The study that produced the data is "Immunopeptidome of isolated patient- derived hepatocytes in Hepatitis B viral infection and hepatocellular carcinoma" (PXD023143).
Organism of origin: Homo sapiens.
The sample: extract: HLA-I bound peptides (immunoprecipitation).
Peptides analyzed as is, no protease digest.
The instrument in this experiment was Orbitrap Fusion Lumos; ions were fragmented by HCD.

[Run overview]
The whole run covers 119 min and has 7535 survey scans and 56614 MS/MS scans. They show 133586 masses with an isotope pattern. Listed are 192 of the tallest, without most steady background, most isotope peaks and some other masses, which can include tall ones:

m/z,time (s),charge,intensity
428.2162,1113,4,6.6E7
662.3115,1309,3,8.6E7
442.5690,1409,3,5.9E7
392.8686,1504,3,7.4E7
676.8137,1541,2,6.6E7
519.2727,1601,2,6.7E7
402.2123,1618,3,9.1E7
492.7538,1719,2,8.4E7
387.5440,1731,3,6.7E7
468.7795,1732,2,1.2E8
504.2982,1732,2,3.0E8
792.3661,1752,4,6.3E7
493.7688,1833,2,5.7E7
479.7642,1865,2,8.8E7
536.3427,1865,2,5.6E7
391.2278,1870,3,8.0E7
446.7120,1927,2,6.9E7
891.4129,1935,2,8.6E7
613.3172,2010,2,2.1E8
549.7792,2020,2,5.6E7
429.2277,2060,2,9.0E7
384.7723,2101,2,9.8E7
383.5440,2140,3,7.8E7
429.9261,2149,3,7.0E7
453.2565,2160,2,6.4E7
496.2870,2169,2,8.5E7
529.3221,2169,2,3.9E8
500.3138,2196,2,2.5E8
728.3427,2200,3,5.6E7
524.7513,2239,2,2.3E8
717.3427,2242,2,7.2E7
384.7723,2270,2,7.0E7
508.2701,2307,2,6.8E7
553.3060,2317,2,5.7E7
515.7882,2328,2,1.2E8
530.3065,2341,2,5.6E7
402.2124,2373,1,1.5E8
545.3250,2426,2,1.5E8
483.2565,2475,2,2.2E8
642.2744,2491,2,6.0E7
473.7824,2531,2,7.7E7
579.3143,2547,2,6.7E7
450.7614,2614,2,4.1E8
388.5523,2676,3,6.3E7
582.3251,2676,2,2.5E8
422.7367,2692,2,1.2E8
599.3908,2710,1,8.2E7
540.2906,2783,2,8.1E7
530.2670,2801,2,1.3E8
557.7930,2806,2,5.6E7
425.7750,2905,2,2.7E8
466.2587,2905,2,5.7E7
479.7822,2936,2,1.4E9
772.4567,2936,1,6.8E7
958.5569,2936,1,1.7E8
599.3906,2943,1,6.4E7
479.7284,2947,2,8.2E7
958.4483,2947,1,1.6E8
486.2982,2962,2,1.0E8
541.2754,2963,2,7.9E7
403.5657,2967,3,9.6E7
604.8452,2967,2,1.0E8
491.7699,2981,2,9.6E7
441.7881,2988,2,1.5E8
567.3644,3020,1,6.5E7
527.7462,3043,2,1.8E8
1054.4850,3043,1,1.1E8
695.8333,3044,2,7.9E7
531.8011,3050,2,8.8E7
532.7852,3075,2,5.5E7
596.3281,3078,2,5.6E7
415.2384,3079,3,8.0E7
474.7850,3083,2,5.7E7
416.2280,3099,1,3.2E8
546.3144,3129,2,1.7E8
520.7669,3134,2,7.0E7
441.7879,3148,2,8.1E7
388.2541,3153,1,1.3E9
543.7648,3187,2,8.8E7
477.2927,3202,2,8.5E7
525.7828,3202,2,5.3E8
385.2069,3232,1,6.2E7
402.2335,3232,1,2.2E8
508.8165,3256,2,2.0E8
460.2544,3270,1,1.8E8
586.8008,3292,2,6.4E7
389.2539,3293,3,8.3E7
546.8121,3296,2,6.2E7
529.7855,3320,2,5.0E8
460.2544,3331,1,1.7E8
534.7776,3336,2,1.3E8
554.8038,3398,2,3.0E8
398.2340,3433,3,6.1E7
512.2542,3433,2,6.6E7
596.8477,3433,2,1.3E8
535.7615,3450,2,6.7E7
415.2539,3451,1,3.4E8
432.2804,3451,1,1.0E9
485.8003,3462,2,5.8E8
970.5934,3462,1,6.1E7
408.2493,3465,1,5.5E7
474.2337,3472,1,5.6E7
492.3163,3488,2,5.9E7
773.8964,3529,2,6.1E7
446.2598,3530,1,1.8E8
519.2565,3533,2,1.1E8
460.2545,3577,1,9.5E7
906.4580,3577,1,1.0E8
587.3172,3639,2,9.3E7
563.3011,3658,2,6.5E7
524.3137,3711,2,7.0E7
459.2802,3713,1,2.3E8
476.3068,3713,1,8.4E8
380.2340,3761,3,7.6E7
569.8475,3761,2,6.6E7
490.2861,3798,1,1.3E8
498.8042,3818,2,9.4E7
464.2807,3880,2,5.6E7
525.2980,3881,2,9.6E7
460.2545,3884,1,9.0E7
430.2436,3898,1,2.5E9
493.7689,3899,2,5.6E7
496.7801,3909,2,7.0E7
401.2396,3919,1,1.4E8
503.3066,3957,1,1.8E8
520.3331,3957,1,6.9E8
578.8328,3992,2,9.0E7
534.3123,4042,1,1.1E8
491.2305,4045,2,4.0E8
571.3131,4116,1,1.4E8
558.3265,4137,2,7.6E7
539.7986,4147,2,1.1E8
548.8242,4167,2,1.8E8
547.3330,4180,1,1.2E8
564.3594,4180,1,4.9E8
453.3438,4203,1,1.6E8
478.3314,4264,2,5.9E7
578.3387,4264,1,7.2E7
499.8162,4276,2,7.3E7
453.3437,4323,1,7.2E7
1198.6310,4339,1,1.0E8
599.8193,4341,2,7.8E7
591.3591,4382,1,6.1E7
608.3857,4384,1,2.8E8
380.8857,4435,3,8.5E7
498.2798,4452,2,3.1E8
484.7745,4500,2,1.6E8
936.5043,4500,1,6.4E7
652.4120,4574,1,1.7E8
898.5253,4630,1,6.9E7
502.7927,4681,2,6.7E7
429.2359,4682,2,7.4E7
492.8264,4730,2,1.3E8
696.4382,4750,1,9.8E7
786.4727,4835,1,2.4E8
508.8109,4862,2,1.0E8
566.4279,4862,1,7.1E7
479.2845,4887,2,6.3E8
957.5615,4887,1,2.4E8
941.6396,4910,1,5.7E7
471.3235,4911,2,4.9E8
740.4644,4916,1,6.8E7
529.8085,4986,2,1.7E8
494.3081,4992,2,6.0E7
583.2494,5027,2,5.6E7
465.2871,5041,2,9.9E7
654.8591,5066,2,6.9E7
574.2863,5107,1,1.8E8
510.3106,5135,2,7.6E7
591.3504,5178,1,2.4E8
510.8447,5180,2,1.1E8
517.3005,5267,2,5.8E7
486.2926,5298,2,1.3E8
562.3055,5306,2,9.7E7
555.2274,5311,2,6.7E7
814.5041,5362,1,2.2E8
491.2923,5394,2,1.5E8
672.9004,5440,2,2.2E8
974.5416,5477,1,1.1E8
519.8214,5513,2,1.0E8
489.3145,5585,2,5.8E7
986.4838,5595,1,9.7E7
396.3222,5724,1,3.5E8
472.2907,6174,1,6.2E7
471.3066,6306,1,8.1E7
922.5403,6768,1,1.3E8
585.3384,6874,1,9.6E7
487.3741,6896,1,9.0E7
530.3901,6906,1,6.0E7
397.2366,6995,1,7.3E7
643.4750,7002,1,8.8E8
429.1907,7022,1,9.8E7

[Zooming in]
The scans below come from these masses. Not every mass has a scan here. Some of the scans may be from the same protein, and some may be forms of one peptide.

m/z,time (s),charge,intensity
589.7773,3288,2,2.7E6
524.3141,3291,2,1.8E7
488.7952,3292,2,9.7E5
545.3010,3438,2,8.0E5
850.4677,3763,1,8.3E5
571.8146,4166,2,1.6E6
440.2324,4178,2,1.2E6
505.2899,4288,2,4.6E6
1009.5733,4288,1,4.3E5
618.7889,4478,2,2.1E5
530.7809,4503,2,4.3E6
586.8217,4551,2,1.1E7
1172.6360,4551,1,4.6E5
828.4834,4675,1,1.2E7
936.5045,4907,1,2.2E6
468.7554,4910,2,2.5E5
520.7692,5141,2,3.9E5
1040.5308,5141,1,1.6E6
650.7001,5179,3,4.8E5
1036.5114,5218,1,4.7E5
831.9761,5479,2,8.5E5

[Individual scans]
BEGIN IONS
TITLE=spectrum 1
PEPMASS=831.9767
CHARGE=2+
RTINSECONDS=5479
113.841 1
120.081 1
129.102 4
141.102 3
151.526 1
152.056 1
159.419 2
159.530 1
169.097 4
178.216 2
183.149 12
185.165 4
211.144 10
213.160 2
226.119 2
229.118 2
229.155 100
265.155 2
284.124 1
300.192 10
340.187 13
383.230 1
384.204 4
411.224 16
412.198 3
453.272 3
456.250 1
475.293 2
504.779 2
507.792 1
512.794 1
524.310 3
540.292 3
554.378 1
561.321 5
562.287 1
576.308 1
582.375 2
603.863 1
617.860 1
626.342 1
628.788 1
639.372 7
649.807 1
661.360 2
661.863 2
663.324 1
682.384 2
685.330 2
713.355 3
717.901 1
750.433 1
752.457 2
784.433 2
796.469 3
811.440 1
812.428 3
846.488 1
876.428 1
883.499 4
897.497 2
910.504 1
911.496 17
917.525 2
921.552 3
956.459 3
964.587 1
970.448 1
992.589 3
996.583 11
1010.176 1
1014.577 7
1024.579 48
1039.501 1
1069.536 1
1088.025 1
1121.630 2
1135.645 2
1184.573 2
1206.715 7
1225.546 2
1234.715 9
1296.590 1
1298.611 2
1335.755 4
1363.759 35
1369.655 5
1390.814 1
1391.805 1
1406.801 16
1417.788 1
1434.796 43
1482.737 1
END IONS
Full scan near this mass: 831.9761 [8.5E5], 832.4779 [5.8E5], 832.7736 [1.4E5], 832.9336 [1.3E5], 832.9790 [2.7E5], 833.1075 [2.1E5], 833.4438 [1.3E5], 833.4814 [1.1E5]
Likeliest peptide: LDVDNRVVLPIEAPI (0.99)
Protein: Cytochrome c oxidase subunit 2 (MT-CO2, P00403)
Peak annotations: 141.102 is internal-AP-CO, 169.097 is internal-AP, 185.165 is internal-VL-CO, 211.144 is y2-H2O, 213.160 is internal-VL, 229.118 is b2, 229.155 is y2, 300.192 is y3, 340.187 is internal-PIE, 411.224 is y4-H2O, 453.272 is internal-LPIE, 456.250 is b8^2+, 512.794 is b9^2+, 524.310 is y5-H2O, 561.321 is b10^2+, 617.860 is b11^2+, 639.372 is y6, 682.384 is b12^2+, 713.355 is b6, 717.901 is b13^2+, 752.457 is y7, 784.433 is a7, 812.428 is b7, 883.499 is a8, 911.496 is b8, 996.583 is a9, 1024.579 is b9, 1121.630 is b10, 1206.715 is a11, 1234.715 is b11, 1335.755 is y12, 1363.759 is b12, 1406.801 is a13, 1434.796 is b13

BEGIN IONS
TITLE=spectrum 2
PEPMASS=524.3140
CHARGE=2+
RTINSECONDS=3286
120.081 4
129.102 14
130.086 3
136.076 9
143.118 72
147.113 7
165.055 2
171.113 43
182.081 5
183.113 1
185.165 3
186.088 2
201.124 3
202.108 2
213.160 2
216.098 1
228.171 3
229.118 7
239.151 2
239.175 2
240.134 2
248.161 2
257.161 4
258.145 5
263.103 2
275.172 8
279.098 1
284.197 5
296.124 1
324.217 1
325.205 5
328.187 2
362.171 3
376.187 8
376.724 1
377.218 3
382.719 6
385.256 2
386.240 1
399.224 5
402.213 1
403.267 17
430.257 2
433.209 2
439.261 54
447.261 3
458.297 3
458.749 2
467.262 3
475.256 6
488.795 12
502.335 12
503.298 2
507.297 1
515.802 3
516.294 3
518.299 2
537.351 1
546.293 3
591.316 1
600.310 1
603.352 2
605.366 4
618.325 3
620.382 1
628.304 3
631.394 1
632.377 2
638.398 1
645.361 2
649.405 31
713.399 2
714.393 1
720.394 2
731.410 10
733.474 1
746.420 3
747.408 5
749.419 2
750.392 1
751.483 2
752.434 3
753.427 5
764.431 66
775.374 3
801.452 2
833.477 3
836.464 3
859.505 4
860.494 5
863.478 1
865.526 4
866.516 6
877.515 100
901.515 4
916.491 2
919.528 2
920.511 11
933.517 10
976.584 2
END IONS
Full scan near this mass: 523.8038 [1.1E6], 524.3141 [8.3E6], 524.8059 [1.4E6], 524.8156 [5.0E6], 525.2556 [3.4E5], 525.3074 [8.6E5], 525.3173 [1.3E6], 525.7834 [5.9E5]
Likeliest peptide: AVLDFVKQK (0.99)
Protein: DISP complex protein LRCH3 (LRCH3, Q96II8)
Peak annotations: 120.081 is imm. F, 129.102 is y1-H2O, 130.086 is y1-NH3, 143.118 is a2, 147.113 is y1, 171.113 is b2, 185.165 is internal-VL-CO, 201.124 is internal-LD-CO, 213.160 is internal-VL, 228.171 is internal-VK, 229.118 is internal-LD, 257.161 is y2-H2O, 258.145 is y2-NH3, 263.103 is internal-DF, 275.172 is y2, 284.197 is b3, 325.205 is y5^2+, 328.187 is internal-VLD, 362.171 is internal-DFV, 376.187 is internal-LDF, 382.719 is y6^2+, 385.256 is y3-H2O, 386.240 is y3-NH3, 399.224 is b4, 403.267 is y3, 430.257 is y7-H2O^2+, 439.261 is y7^2+, 475.256 is internal-VLDF, 488.795 is y8^2+, 502.335 is y4, 503.298 is internal-FVKQ, 515.802 is precursor-NH3^2+, 518.299 is a5, 546.293 is b5, 632.377 is y5-NH3, 645.361 is b6, 649.405 is y5, 746.420 is y6-H2O, 747.408 is y6-NH3, 764.431 is y6, 859.505 is y7-H2O, 860.494 is y7-NH3, 877.515 is y7, 901.515 is b8, 976.584 is y8
Probably mixed in: KSIDFPLTK [z=2] - 248.161 is y2, 458.297 is y4, 591.316 is b5, 605.366 is y5, 720.394 is y6, 801.452 is b7, 833.477 is y7, 920.511 is y8

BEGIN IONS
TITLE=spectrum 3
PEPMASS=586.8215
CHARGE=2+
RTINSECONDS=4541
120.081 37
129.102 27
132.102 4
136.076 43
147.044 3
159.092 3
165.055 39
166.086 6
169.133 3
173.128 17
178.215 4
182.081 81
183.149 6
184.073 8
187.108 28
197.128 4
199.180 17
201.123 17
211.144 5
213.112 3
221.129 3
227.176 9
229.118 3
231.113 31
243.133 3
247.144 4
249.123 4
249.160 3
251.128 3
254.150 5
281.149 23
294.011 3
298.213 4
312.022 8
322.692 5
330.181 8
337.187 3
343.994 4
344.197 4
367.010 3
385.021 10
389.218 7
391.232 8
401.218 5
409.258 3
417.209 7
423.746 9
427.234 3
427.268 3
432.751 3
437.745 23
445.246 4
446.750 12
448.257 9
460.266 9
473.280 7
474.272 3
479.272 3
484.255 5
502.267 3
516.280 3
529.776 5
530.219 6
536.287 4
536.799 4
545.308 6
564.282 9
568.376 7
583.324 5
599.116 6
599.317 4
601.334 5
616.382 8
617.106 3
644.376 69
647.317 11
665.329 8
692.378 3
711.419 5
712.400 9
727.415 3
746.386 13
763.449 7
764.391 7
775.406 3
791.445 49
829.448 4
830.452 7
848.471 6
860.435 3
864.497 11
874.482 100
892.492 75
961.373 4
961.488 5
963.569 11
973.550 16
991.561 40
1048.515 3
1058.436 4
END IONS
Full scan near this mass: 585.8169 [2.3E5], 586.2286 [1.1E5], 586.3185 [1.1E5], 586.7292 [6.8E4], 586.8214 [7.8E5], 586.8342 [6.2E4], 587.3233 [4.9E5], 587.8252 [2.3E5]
Likeliest peptide: KVYGPVFTVY (0.99)
Protein: Cytochrome P450 2C8 (CYP2C8, P10632) (or a close relative)
Peak annotations: 120.081 is imm. F, 136.076 is imm. Y, 169.133 is internal-PV-CO, 173.128 is internal-TV-CO, 182.081 is y1, 197.128 is internal-PV, 201.123 is internal-TV, 211.144 is b2-NH3, 221.129 is internal-FT-CO, 231.113 is internal-FT-H2O, 247.144 is internal-VF, 249.123 is internal-FT, 254.150 is internal-GPV, 281.149 is y2, 322.692 is b6^2+, 344.197 is internal-PVF, 391.232 is b3, 401.218 is internal-GPVF, 437.745 is b8-H2O^2+, 445.246 is internal-PVFT, 446.750 is b8^2+, 448.257 is b4, 545.308 is b5, 616.382 is a6, 644.376 is b6, 763.449 is a7, 764.391 is y7-H2O, 791.445 is b7, 864.497 is a8, 874.482 is b8-H2O, 892.492 is b8, 963.569 is a9, 973.550 is b9-H2O, 991.561 is b9

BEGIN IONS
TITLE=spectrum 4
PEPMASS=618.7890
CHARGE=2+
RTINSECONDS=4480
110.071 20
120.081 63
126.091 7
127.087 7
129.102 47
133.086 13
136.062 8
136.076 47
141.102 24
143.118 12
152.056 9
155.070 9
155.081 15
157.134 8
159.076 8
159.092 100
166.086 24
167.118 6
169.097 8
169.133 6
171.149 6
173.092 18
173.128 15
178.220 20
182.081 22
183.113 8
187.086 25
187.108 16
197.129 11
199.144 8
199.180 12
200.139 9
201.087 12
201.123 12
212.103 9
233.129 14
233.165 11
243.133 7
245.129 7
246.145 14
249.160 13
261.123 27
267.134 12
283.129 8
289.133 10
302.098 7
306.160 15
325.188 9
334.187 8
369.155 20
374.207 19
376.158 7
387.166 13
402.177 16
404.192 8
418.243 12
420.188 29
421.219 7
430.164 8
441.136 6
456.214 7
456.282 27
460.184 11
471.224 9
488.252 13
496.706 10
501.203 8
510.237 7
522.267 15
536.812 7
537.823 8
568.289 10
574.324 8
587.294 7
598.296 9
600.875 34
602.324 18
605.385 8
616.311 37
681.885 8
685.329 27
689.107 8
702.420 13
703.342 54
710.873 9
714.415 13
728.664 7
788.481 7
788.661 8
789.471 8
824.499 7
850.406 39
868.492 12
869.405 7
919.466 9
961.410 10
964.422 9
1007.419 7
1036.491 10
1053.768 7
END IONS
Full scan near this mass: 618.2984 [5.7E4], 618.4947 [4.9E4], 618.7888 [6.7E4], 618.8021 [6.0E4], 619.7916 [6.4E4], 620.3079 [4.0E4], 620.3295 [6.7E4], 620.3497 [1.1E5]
Likeliest peptide: EAWFSPVHTY (0.99)
Protein: Beta-1-syntrophin (SNTB1, Q13884)
Peak annotations: 110.071 is imm. H, 120.081 is imm. F, 136.076 is imm. Y, 159.092 is imm. W, 173.092 is a2, 182.081 is y1, 201.087 is b2, 283.129 is y2, 334.187 is internal-PVH, 369.155 is b3-H2O, 387.166 is b3, 402.177 is y3-H2O, 420.188 is y3, 421.219 is internal-SPVH, 598.296 is y5-H2O, 616.311 is y5, 685.329 is y6-H2O, 703.342 is y6, 850.406 is y7, 1036.491 is y8

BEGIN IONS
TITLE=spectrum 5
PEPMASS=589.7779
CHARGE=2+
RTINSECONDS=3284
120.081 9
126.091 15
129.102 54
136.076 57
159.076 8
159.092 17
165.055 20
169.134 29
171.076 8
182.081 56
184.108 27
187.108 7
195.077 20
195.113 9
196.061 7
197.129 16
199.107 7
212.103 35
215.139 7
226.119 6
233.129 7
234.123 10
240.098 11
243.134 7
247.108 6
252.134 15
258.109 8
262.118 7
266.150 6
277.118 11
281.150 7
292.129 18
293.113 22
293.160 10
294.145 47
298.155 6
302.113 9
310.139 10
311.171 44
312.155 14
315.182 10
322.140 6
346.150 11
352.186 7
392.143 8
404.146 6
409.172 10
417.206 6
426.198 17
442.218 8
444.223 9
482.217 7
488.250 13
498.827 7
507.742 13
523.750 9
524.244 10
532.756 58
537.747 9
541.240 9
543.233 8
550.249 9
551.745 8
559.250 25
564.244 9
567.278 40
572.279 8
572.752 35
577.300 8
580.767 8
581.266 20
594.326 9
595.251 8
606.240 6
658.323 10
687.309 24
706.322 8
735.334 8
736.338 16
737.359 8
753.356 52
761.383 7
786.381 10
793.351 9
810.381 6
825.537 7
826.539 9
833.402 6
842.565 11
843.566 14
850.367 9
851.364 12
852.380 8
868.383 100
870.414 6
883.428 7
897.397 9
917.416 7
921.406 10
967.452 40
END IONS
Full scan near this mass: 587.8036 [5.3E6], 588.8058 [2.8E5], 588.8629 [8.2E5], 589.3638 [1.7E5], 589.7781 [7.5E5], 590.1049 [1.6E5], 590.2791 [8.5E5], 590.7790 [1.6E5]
Likeliest peptide: NPVDWKEQY (0.99)
Protein: Multifunctional procollagen lysine hydroxylase and glycosyltransferase LH3 (PLOD3, O60568)
Peak annotations: 136.076 is imm. Y, 159.092 is imm. W, 169.134 is internal-PV-CO, 182.081 is y1, 184.108 is a2, 195.077 is b2-NH3, 197.129 is internal-PV, 212.103 is b2, 240.098 is internal-EQ-H2O, 258.109 is internal-EQ, 292.129 is y2-H2O, 293.113 is y2-NH3, 293.160 is b3-H2O, 294.145 is b3-NH3, 302.113 is internal-DW, 310.139 is y2, 311.171 is b3, 312.155 is internal-PVD, 315.182 is internal-WK, 409.172 is b4-NH3, 426.198 is b4, 444.223 is internal-WKE, 523.750 is y8-H2O^2+, 524.244 is y8-NH3^2+, 532.756 is y8^2+, 550.249 is y4-NH3, 559.250 is internal-DWKE, 567.278 is y4, 572.279 is internal-WKEQ, 580.767 is precursor-H2O^2+, 581.266 is precursor-NH3^2+, 595.251 is b5-NH3, 753.356 is y5, 850.367 is y6-H2O, 851.364 is y6-NH3, 868.383 is y6, 967.452 is y7

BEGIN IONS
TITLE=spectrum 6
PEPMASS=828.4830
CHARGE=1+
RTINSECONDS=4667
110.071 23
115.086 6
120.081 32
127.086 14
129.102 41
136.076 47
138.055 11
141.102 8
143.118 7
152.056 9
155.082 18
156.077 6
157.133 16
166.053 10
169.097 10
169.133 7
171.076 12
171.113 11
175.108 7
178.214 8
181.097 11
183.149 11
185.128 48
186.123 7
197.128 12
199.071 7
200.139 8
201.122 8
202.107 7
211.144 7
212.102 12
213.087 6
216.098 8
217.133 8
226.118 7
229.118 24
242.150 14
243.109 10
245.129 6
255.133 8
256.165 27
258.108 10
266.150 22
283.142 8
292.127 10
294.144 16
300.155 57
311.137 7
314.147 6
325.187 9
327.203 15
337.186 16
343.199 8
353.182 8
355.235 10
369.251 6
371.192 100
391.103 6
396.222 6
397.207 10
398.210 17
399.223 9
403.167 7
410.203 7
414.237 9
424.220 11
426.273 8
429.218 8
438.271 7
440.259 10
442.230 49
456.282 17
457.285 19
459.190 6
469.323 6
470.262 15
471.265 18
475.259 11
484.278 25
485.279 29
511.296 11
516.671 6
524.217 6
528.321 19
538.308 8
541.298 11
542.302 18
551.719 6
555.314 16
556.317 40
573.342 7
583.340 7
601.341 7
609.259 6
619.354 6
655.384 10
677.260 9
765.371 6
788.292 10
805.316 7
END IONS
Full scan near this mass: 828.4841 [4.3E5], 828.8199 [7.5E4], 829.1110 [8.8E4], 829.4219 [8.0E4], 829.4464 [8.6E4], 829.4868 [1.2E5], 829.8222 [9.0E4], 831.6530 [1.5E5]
Likeliest peptide: AVEALAAAL (0.75) or ALADIAVGV (0.10) or LDAALALAA (0.05)
Peak annotations for the leading candidate: 143.118 is a2, 171.113 is b2, 185.128 is y2-H2O, 256.165 is y3-H2O, 300.155 is b3, 327.203 is y4-H2O, 343.199 is a4, 353.182 is b4-H2O, 371.192 is b4, 456.282 is a5, 484.278 is b5, 555.314 is b6

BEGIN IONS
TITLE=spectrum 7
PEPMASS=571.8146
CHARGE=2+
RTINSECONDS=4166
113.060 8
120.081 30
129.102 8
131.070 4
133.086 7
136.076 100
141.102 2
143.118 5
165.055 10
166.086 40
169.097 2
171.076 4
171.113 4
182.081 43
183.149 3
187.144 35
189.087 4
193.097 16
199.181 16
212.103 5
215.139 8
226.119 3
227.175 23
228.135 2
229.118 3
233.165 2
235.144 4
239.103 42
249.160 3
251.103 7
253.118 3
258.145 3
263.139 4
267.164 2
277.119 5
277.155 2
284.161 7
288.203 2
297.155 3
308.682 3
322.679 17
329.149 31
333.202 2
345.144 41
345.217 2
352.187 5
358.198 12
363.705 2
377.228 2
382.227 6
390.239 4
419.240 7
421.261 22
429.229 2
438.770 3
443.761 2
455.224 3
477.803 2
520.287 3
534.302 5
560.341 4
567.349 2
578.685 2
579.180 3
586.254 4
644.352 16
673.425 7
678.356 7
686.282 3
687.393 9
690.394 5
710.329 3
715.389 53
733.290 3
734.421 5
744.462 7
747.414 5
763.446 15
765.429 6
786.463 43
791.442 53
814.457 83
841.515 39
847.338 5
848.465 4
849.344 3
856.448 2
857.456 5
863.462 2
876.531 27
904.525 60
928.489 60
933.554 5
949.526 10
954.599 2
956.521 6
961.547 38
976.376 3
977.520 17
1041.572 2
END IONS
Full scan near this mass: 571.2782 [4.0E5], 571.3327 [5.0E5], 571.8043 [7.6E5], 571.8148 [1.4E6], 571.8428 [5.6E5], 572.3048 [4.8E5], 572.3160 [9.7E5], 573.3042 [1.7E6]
Likeliest peptide: TLYRSGLLGY (0.99)
Protein: Complement C1r subcomponent-like protein (C1RL, Q9NZP8)
Peak annotations: 136.076 is imm. Y, 182.081 is y1, 187.144 is a2, 215.139 is b2, 239.103 is y2, 258.145 is internal-SGL, 352.187 is y3, 443.761 is b8-H2O^2+, 520.287 is internal-LYRS, 534.302 is b4, 678.356 is b6, 747.414 is y7-H2O, 763.446 is a7, 765.429 is y7, 791.442 is b7, 876.531 is a8, 904.525 is b8, 928.489 is y8, 933.554 is a9, 961.547 is b9, 1041.572 is y9
Probably mixed in: RVYPQAVYF [z=2] - 166.086 is y1, 329.149 is y2, 419.240 is b3, 644.352 is b5, 715.389 is b6, 814.457 is b7, 977.520 is b8

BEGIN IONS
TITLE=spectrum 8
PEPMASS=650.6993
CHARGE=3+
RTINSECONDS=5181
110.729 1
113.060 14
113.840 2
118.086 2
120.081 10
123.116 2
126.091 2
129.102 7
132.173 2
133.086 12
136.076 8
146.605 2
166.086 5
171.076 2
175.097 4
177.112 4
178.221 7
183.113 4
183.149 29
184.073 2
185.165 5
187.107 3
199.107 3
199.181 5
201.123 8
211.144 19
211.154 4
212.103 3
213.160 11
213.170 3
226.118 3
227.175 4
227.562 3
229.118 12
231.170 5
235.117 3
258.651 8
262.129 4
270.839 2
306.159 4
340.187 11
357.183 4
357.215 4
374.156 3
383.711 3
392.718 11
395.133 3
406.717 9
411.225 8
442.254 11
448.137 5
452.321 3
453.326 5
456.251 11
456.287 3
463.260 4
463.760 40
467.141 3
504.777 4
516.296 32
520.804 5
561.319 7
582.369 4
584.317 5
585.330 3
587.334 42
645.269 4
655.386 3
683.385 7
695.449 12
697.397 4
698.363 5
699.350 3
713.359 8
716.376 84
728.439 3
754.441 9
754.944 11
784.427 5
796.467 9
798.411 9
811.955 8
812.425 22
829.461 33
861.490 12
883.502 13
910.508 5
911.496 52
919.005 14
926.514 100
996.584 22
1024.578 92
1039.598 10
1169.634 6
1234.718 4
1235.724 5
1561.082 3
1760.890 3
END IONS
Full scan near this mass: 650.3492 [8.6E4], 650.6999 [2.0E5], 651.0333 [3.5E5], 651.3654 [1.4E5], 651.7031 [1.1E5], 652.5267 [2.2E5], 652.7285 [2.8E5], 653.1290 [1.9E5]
Against scan 1, this peptide measures about 287.14 Da heavier. The peaks in common include that scan's b2, b6, b7, b8, b8^2+, b9, b10^2+ and b11. Moved by the same mass: scan 1's y2 to 516.296 (y4 here), y3 to 587.334 (y5 here), y6 to 926.514 (y8 here), y7 to 1039.598 (y9 here).
Likeliest peptide: LDVDNRVVLPIEAPIRM (0.99)
Protein: Cytochrome c oxidase subunit 2 (MT-CO2, P00403)
Peak annotations: 183.149 is internal-LP-CO, 185.165 is internal-VL-CO, 201.123 is a2, 211.144 is internal-LP, 213.160 is internal-VL, 229.118 is b2, 258.651 is y4^2+, 306.159 is y2, 340.187 is internal-PIE, 357.183 is b6^2+, 406.717 is b7^2+, 411.225 is internal-PIEA, 456.251 is b8^2+, 463.760 is y8^2+, 516.296 is y4, 561.319 is b10^2+, 587.334 is y5, 698.363 is y6-H2O, 699.350 is y6-NH3, 713.359 is b6, 716.376 is y6, 754.441 is y13^2+, 754.944 is y13^2+ isotope, 784.427 is a7, 811.955 is y14^2+, 812.425 is b7, 829.461 is y7, 861.490 is y15^2+, 883.502 is a8, 911.496 is b8, 919.005 is y16^2+, 926.514 is y8, 996.584 is a9, 1024.578 is b9, 1039.598 is y9, 1234.718 is b11, 1235.724 is b11 isotope

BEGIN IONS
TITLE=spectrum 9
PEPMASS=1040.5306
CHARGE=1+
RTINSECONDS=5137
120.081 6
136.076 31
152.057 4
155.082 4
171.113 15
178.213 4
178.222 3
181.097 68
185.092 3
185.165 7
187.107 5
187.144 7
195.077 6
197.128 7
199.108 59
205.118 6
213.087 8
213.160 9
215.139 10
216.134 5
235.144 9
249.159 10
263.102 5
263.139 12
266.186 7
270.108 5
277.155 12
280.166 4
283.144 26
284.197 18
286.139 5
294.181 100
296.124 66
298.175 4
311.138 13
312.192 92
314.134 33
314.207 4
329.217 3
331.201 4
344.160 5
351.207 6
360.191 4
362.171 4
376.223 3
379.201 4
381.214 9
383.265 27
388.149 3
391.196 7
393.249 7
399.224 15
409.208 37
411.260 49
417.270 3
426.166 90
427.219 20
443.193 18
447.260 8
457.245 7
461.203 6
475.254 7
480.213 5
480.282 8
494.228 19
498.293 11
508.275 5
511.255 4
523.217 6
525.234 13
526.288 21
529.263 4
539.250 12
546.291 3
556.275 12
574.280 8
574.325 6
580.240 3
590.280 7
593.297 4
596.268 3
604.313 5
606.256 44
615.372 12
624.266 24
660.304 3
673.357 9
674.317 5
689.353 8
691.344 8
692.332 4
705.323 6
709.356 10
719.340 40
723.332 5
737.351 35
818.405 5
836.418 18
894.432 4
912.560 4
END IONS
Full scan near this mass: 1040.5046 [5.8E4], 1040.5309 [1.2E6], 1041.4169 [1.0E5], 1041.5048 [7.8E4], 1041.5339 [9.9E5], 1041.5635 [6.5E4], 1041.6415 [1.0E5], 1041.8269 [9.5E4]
Likeliest peptide: YFDPTIVSV (0.99)
Protein: Emopamil-binding protein-like (EBPL, Q9BY08)
Peak annotations: 120.081 is imm. F, 136.076 is imm. Y, 187.107 is y2-H2O, 205.118 is y2, 283.144 is a2, 294.181 is internal-PTI-H2O, 296.124 is internal-DPT-H2O, 311.138 is b2, 312.192 is internal-PTI, 314.134 is internal-DPT, 314.207 is internal-TIV, 411.260 is internal-PTIV, 417.270 is y4, 426.166 is b3, 427.219 is internal-DPTI, 461.203 is internal-FDPT, 498.293 is internal-PTIVS, 523.217 is b4, 596.268 is a5, 606.256 is b5-H2O, 615.372 is y6, 624.266 is b5, 709.356 is a6, 719.340 is b6-H2O, 737.351 is b6, 818.405 is b7-H2O, 836.418 is b7

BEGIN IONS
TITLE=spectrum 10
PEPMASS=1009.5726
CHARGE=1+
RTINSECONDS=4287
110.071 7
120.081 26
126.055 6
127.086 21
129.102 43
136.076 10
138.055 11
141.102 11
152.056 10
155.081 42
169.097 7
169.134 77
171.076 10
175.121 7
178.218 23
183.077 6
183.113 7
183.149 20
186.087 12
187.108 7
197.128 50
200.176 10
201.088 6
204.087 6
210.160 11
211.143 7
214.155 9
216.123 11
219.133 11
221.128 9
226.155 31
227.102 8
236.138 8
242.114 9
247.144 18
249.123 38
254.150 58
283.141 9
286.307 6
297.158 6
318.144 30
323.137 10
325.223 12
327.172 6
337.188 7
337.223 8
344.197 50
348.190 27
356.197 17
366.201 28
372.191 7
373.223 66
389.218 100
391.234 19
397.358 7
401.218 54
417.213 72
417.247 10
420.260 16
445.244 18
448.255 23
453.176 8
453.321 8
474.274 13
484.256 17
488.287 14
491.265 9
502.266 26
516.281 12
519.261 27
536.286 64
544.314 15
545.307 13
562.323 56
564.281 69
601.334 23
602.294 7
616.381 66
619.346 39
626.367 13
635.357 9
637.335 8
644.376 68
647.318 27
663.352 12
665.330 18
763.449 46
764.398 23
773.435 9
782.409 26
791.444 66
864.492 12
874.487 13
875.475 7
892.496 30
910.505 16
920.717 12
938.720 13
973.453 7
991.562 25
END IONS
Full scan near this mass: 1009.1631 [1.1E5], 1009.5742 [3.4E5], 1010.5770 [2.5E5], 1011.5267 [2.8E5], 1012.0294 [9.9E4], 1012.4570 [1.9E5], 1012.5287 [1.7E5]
Compared with scan 3, this peptide measures about 163.06 Da lighter. Recurring here: scan 3's b3, b4, b5, b6, b7 and b8.
Likeliest peptide: KVYGPVFTV (0.99)
Protein: Cytochrome P450 2C8 (CYP2C8, P10632) (or a close relative)
Peak annotations: 120.081 is imm. F, 136.076 is imm. Y, 200.176 is a2, 219.133 is y2, 254.150 is internal-GPV, 318.144 is internal-YGP, 344.197 is internal-PVF, 348.190 is y3-H2O, 366.201 is y3, 391.234 is b3, 401.218 is internal-GPVF, 417.213 is internal-VYGP, 420.260 is a4, 445.244 is internal-PVFT, 448.255 is b4, 544.314 is y5-H2O, 545.307 is b5, 562.323 is y5, 601.334 is y6-H2O, 616.381 is a6, 619.346 is y6, 626.367 is b6-H2O, 644.376 is b6, 763.449 is a7, 764.398 is y7-H2O, 773.435 is b7-H2O, 782.409 is y7, 791.444 is b7, 864.492 is a8, 874.487 is b8-H2O, 875.475 is b8-NH3, 892.496 is b8, 991.562 is precursor-H2O

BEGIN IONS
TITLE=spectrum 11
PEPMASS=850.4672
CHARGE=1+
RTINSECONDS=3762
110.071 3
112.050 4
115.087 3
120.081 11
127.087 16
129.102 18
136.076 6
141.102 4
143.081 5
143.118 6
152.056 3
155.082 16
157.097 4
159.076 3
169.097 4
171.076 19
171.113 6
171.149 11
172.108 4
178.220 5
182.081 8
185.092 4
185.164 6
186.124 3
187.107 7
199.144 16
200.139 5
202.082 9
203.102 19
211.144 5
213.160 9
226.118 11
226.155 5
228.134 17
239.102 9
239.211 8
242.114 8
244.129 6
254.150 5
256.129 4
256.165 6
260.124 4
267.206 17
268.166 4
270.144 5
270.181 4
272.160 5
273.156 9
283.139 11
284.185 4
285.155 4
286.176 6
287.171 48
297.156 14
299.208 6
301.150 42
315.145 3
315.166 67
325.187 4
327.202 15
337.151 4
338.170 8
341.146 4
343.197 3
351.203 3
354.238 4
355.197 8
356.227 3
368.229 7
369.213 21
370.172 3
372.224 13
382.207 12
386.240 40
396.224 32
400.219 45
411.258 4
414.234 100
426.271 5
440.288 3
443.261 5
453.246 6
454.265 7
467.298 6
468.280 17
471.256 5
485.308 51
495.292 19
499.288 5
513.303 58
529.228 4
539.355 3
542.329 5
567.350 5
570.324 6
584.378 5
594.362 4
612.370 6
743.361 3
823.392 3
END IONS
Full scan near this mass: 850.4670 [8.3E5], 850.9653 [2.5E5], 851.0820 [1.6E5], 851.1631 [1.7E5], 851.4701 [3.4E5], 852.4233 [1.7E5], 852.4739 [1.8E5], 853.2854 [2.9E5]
Likeliest peptide: VVSGGIVGY (0.99)
Protein: Transmembrane protein 14B (TMEM14B, Q9NUH8) (or a close relative)
Peak annotations: 136.076 is imm. Y, 171.149 is a2, 182.081 is y1, 199.144 is b2, 239.102 is y2, 286.176 is b3, 325.187 is b4-H2O, 338.170 is y3, 343.197 is b4, 372.224 is a5, 382.207 is b5-H2O, 400.219 is b5, 485.308 is a6, 495.292 is b6-H2O, 513.303 is b6, 584.378 is a7, 594.362 is b7-H2O, 612.370 is b7

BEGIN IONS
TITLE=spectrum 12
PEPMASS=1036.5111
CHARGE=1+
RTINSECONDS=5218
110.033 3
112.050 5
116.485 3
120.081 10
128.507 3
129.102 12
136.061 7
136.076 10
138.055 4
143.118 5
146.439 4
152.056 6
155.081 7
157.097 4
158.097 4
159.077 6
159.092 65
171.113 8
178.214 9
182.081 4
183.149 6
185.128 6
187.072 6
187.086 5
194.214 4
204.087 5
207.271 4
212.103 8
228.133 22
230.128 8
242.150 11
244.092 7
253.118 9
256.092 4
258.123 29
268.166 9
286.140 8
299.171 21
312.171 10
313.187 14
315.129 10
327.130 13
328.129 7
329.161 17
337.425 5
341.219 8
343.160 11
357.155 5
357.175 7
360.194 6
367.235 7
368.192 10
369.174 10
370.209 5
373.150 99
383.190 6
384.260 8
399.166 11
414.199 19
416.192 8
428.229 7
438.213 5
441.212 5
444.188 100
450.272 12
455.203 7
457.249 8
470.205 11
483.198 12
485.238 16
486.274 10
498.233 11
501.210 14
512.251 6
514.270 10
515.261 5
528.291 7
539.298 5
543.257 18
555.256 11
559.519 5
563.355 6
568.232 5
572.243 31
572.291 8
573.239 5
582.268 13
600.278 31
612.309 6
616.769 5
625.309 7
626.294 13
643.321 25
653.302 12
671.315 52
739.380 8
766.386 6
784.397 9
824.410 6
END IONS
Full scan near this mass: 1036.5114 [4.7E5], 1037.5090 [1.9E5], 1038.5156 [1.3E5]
Likeliest peptide: DAWAVGAIAY (0.99)
Protein: Serine/threonine-protein kinase PINK1, mitochondrial (PINK1, Q9BXM7)
Peak annotations: 136.076 is imm. Y, 159.077 is a2, 159.092 is imm. W, 182.081 is y1, 187.072 is b2, 228.133 is internal-AVG, 242.150 is internal-GAI, 253.118 is y2, 299.171 is internal-AVGA, 313.187 is internal-GAIA, 329.161 is internal-AWA, 341.219 is internal-VGAI, 373.150 is b3, 416.192 is a4, 428.229 is internal-AWAV, 444.188 is b4, 515.261 is a5, 543.257 is b5, 582.268 is b6-H2O, 600.278 is b6, 643.321 is a7, 653.302 is b7-H2O, 671.315 is b7, 766.386 is b8-H2O, 784.397 is b8

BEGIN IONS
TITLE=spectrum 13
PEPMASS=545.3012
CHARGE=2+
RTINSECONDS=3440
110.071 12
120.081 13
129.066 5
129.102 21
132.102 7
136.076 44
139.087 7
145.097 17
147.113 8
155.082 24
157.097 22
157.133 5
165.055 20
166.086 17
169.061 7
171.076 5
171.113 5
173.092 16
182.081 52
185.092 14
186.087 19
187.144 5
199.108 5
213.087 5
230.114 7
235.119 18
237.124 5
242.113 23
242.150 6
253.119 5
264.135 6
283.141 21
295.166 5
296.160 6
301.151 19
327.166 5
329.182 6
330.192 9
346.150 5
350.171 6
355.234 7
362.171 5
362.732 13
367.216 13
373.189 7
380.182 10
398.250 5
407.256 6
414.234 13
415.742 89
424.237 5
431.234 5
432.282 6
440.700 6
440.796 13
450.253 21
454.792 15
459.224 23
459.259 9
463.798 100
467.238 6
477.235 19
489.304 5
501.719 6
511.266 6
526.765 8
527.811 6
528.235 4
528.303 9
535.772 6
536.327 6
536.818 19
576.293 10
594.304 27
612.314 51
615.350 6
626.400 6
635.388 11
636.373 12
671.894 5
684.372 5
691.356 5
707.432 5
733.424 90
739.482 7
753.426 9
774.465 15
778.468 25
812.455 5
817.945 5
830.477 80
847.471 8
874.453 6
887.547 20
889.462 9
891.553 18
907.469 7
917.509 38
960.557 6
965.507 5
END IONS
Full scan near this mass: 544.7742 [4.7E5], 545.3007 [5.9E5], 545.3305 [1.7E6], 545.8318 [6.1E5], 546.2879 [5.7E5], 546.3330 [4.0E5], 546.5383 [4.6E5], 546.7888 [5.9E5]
Likeliest peptide: ATSPPFQLTK (0.99)
Protein: Lysine-specific demethylase 6B (KDM6B, O15054)
Peak annotations: 120.081 is imm. F, 129.102 is y1-H2O, 145.097 is a2, 147.113 is y1, 155.082 is b2-H2O, 173.092 is b2, 242.113 is b3-H2O, 367.216 is y6^2+, 373.189 is internal-PFQ, 415.742 is y7^2+, 450.253 is y8-H2O^2+, 459.259 is y8^2+, 489.304 is y4, 636.373 is y5, 684.372 is internal-PPFQLT, 733.424 is y6, 830.477 is y7, 917.509 is y8

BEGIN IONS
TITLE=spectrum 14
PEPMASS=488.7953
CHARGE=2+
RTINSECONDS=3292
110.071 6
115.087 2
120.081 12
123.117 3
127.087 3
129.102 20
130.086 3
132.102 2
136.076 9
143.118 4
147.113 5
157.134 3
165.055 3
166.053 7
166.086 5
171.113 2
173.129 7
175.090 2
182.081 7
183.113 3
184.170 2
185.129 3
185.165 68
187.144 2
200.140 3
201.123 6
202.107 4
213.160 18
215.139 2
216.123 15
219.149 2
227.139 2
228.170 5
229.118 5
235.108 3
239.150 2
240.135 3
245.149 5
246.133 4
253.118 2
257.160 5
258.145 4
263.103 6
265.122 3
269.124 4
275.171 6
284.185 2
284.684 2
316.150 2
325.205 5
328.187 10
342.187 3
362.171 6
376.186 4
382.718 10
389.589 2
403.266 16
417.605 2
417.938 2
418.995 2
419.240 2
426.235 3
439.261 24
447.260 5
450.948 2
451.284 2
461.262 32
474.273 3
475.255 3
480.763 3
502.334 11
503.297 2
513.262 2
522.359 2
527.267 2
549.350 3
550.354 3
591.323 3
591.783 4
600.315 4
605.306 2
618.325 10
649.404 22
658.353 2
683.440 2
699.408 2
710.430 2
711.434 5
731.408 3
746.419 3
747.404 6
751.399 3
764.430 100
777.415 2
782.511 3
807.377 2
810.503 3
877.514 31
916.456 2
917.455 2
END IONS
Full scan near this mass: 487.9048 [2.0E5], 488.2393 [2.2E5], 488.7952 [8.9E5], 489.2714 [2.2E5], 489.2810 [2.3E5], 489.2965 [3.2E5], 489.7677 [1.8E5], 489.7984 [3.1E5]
Relative to scan 2, the neutral mass is about 71.04 Da lighter. The peaks in common include scan 2's y3, y4, y5, y5^2+, y6, y6^2+, y7 and y7^2+. Shifted by that mass: that scan's b3 to 213.160 (b2 here), b4 to 328.187 (b3 here), b5 to 475.255 (b4 here).
Likeliest peptide: VLDFVKQK (0.99)
Protein: DISP complex protein LRCH3 (LRCH3, Q96II8)
Peak annotations: 120.081 is imm. F, 129.102 is y1-H2O, 130.086 is y1-NH3, 147.113 is y1, 185.165 is a2, 201.123 is internal-LD-CO, 213.160 is b2, 228.170 is internal-VK, 229.118 is internal-LD, 235.108 is internal-DF-CO, 257.160 is y2-H2O, 258.145 is y2-NH3, 263.103 is internal-DF, 275.171 is y2, 325.205 is y5^2+, 328.187 is b3, 362.171 is internal-DFV, 376.186 is internal-LDF, 382.718 is y6^2+, 403.266 is y3, 439.261 is y7^2+, 447.260 is a4, 475.255 is b4, 502.334 is y4, 503.297 is internal-FVKQ, 649.404 is y5, 746.419 is y6-H2O, 747.404 is y6-NH3, 764.430 is y6, 877.514 is y7

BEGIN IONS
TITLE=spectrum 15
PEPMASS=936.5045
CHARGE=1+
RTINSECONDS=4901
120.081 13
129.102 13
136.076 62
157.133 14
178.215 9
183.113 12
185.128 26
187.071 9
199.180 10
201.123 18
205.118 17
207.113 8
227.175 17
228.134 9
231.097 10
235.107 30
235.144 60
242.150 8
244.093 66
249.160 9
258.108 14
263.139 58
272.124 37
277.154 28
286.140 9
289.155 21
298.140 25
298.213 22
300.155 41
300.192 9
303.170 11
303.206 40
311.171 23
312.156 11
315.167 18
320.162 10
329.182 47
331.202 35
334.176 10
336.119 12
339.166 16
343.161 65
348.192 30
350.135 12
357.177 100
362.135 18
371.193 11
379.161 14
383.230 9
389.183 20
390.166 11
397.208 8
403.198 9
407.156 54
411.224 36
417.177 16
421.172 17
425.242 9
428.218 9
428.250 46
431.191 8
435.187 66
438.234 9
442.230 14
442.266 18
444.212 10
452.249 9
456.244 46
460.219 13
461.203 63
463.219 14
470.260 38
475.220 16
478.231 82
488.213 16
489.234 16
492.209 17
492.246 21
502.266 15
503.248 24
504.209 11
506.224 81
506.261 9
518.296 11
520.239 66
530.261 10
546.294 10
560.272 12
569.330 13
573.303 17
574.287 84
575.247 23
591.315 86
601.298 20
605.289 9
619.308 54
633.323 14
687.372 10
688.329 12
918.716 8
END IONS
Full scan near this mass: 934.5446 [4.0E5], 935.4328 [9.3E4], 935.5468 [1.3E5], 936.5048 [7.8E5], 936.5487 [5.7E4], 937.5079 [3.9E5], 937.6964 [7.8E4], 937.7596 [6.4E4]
Likeliest peptide: YVGDAILSV (0.99)
Protein: Beta-1-syntrophin (SNTB1, Q13884)
Peak annotations: 136.076 is imm. Y, 205.118 is y2, 235.144 is a2, 263.139 is b2, 300.192 is y3-H2O, 320.162 is b3, 417.177 is b4-H2O, 435.187 is b4, 478.231 is a5, 488.213 is b5-H2O, 506.224 is b5, 591.315 is a6, 601.298 is b6-H2O, 619.308 is b6

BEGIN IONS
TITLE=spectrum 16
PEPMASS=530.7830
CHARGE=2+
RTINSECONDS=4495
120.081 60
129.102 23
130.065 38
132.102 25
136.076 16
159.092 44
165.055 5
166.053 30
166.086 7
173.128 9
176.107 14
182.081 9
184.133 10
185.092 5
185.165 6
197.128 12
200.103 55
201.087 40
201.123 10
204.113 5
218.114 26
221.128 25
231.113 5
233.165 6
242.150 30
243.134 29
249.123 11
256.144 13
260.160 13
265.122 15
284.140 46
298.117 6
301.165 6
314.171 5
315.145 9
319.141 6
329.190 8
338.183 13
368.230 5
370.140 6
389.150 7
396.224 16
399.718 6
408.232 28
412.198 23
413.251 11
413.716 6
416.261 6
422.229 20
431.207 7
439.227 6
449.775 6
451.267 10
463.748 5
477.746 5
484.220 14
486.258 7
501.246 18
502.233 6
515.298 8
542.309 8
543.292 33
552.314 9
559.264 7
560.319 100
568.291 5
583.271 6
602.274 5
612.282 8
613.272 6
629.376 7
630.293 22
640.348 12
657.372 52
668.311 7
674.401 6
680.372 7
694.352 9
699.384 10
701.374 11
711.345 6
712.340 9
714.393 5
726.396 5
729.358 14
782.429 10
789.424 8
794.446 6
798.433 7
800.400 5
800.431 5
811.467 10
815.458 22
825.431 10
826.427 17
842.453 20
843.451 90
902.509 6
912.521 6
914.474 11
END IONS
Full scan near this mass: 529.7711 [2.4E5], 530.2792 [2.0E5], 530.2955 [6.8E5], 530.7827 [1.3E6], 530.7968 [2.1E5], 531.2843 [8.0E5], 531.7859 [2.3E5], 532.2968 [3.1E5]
Likeliest peptide: KLGNFPWQA (0.99)
Protein: Complement C1r subcomponent-like protein (C1RL, Q9NZP8)
Peak annotations: 120.081 is imm. F, 159.092 is imm. W, 200.103 is y2-H2O, 201.087 is y2-NH3, 218.114 is y2, 319.141 is internal-GNF, 329.190 is b6^2+, 396.224 is b4-NH3, 412.198 is internal-PWQ, 413.251 is b4, 413.716 is b7-NH3^2+, 422.229 is b7^2+, 431.207 is internal-FPW, 477.746 is b8-NH3^2+, 484.220 is y4-NH3, 486.258 is b8^2+, 501.246 is y4, 542.309 is b5-H2O, 543.292 is b5-NH3, 559.264 is internal-FPWQ, 560.319 is b5, 629.376 is a6, 640.348 is b6-NH3, 657.372 is b6, 815.458 is a7, 826.427 is b7-NH3, 843.451 is b7
Probably mixed in: FTLSHITQL [z=2] - 132.102 is y1, 249.123 is b2, 260.160 is y2, 699.384 is b6, 800.431 is b7, 811.467 is y7, 912.521 is y8

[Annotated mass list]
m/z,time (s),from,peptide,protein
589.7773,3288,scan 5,NPVDWKEQY,PLOD3
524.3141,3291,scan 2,AVLDFVKQK,LRCH3
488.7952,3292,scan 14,VLDFVKQK,LRCH3
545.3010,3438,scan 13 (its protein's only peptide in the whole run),ATSPPFQLTK,KDM6B (rests on one peptide)
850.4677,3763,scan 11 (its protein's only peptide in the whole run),VVSGGIVGY,TMEM14B (or a close relative) (rests on one peptide)
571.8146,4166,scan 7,TLYRSGLLGY,C1RL
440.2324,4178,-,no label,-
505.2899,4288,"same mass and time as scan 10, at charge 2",KVYGPVFTV,CYP2C8 (or a close relative)
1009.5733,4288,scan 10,KVYGPVFTV,CYP2C8 (or a close relative)
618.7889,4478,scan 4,EAWFSPVHTY,SNTB1
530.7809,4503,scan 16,KLGNFPWQA,C1RL
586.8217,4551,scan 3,KVYGPVFTVY,CYP2C8 (or a close relative)
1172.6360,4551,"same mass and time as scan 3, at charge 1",KVYGPVFTVY,CYP2C8 (or a close relative)
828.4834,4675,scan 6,AVEALAAAL (uncertain),-
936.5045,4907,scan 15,YVGDAILSV,SNTB1
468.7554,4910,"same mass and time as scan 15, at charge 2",YVGDAILSV,SNTB1
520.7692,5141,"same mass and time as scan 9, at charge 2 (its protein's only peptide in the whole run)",YFDPTIVSV,EBPL (rests on one peptide)
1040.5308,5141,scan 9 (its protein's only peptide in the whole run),YFDPTIVSV,EBPL (rests on one peptide)
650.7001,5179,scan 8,LDVDNRVVLPIEAPIRM,MT-CO2
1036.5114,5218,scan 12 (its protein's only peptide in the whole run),DAWAVGAIAY,PINK1 (rests on one peptide)
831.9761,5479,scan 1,LDVDNRVVLPIEAPI,MT-CO2

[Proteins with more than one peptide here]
- Scans 1 and 8: 2 peptides of Cytochrome c oxidase subunit 2 (MT-CO2, P00403). These scans cover residues 136-152 of its 227 residues.
- Scans 2 and 14: 2 peptides of DISP complex protein LRCH3 (LRCH3, Q96II8). These scans cover residues 504-512 of its 777 residues.
- Scans 3 and 10: 2 peptides of Cytochrome P450 2C8 (CYP2C8, P10632). These scans cover residues 59-68 of its 490 residues. Each could also come from a close relative.
- Scans 4 and 15: 2 peptides of Beta-1-syntrophin (SNTB1, Q13884). These scans cover residues 155-163 and 364-373 of its 538 residues.
- Scans 7 and 16: 2 peptides of Complement C1r subcomponent-like protein (C1RL, Q9NZP8). These scans cover residues 252-260 and 365-374 of its 487 residues.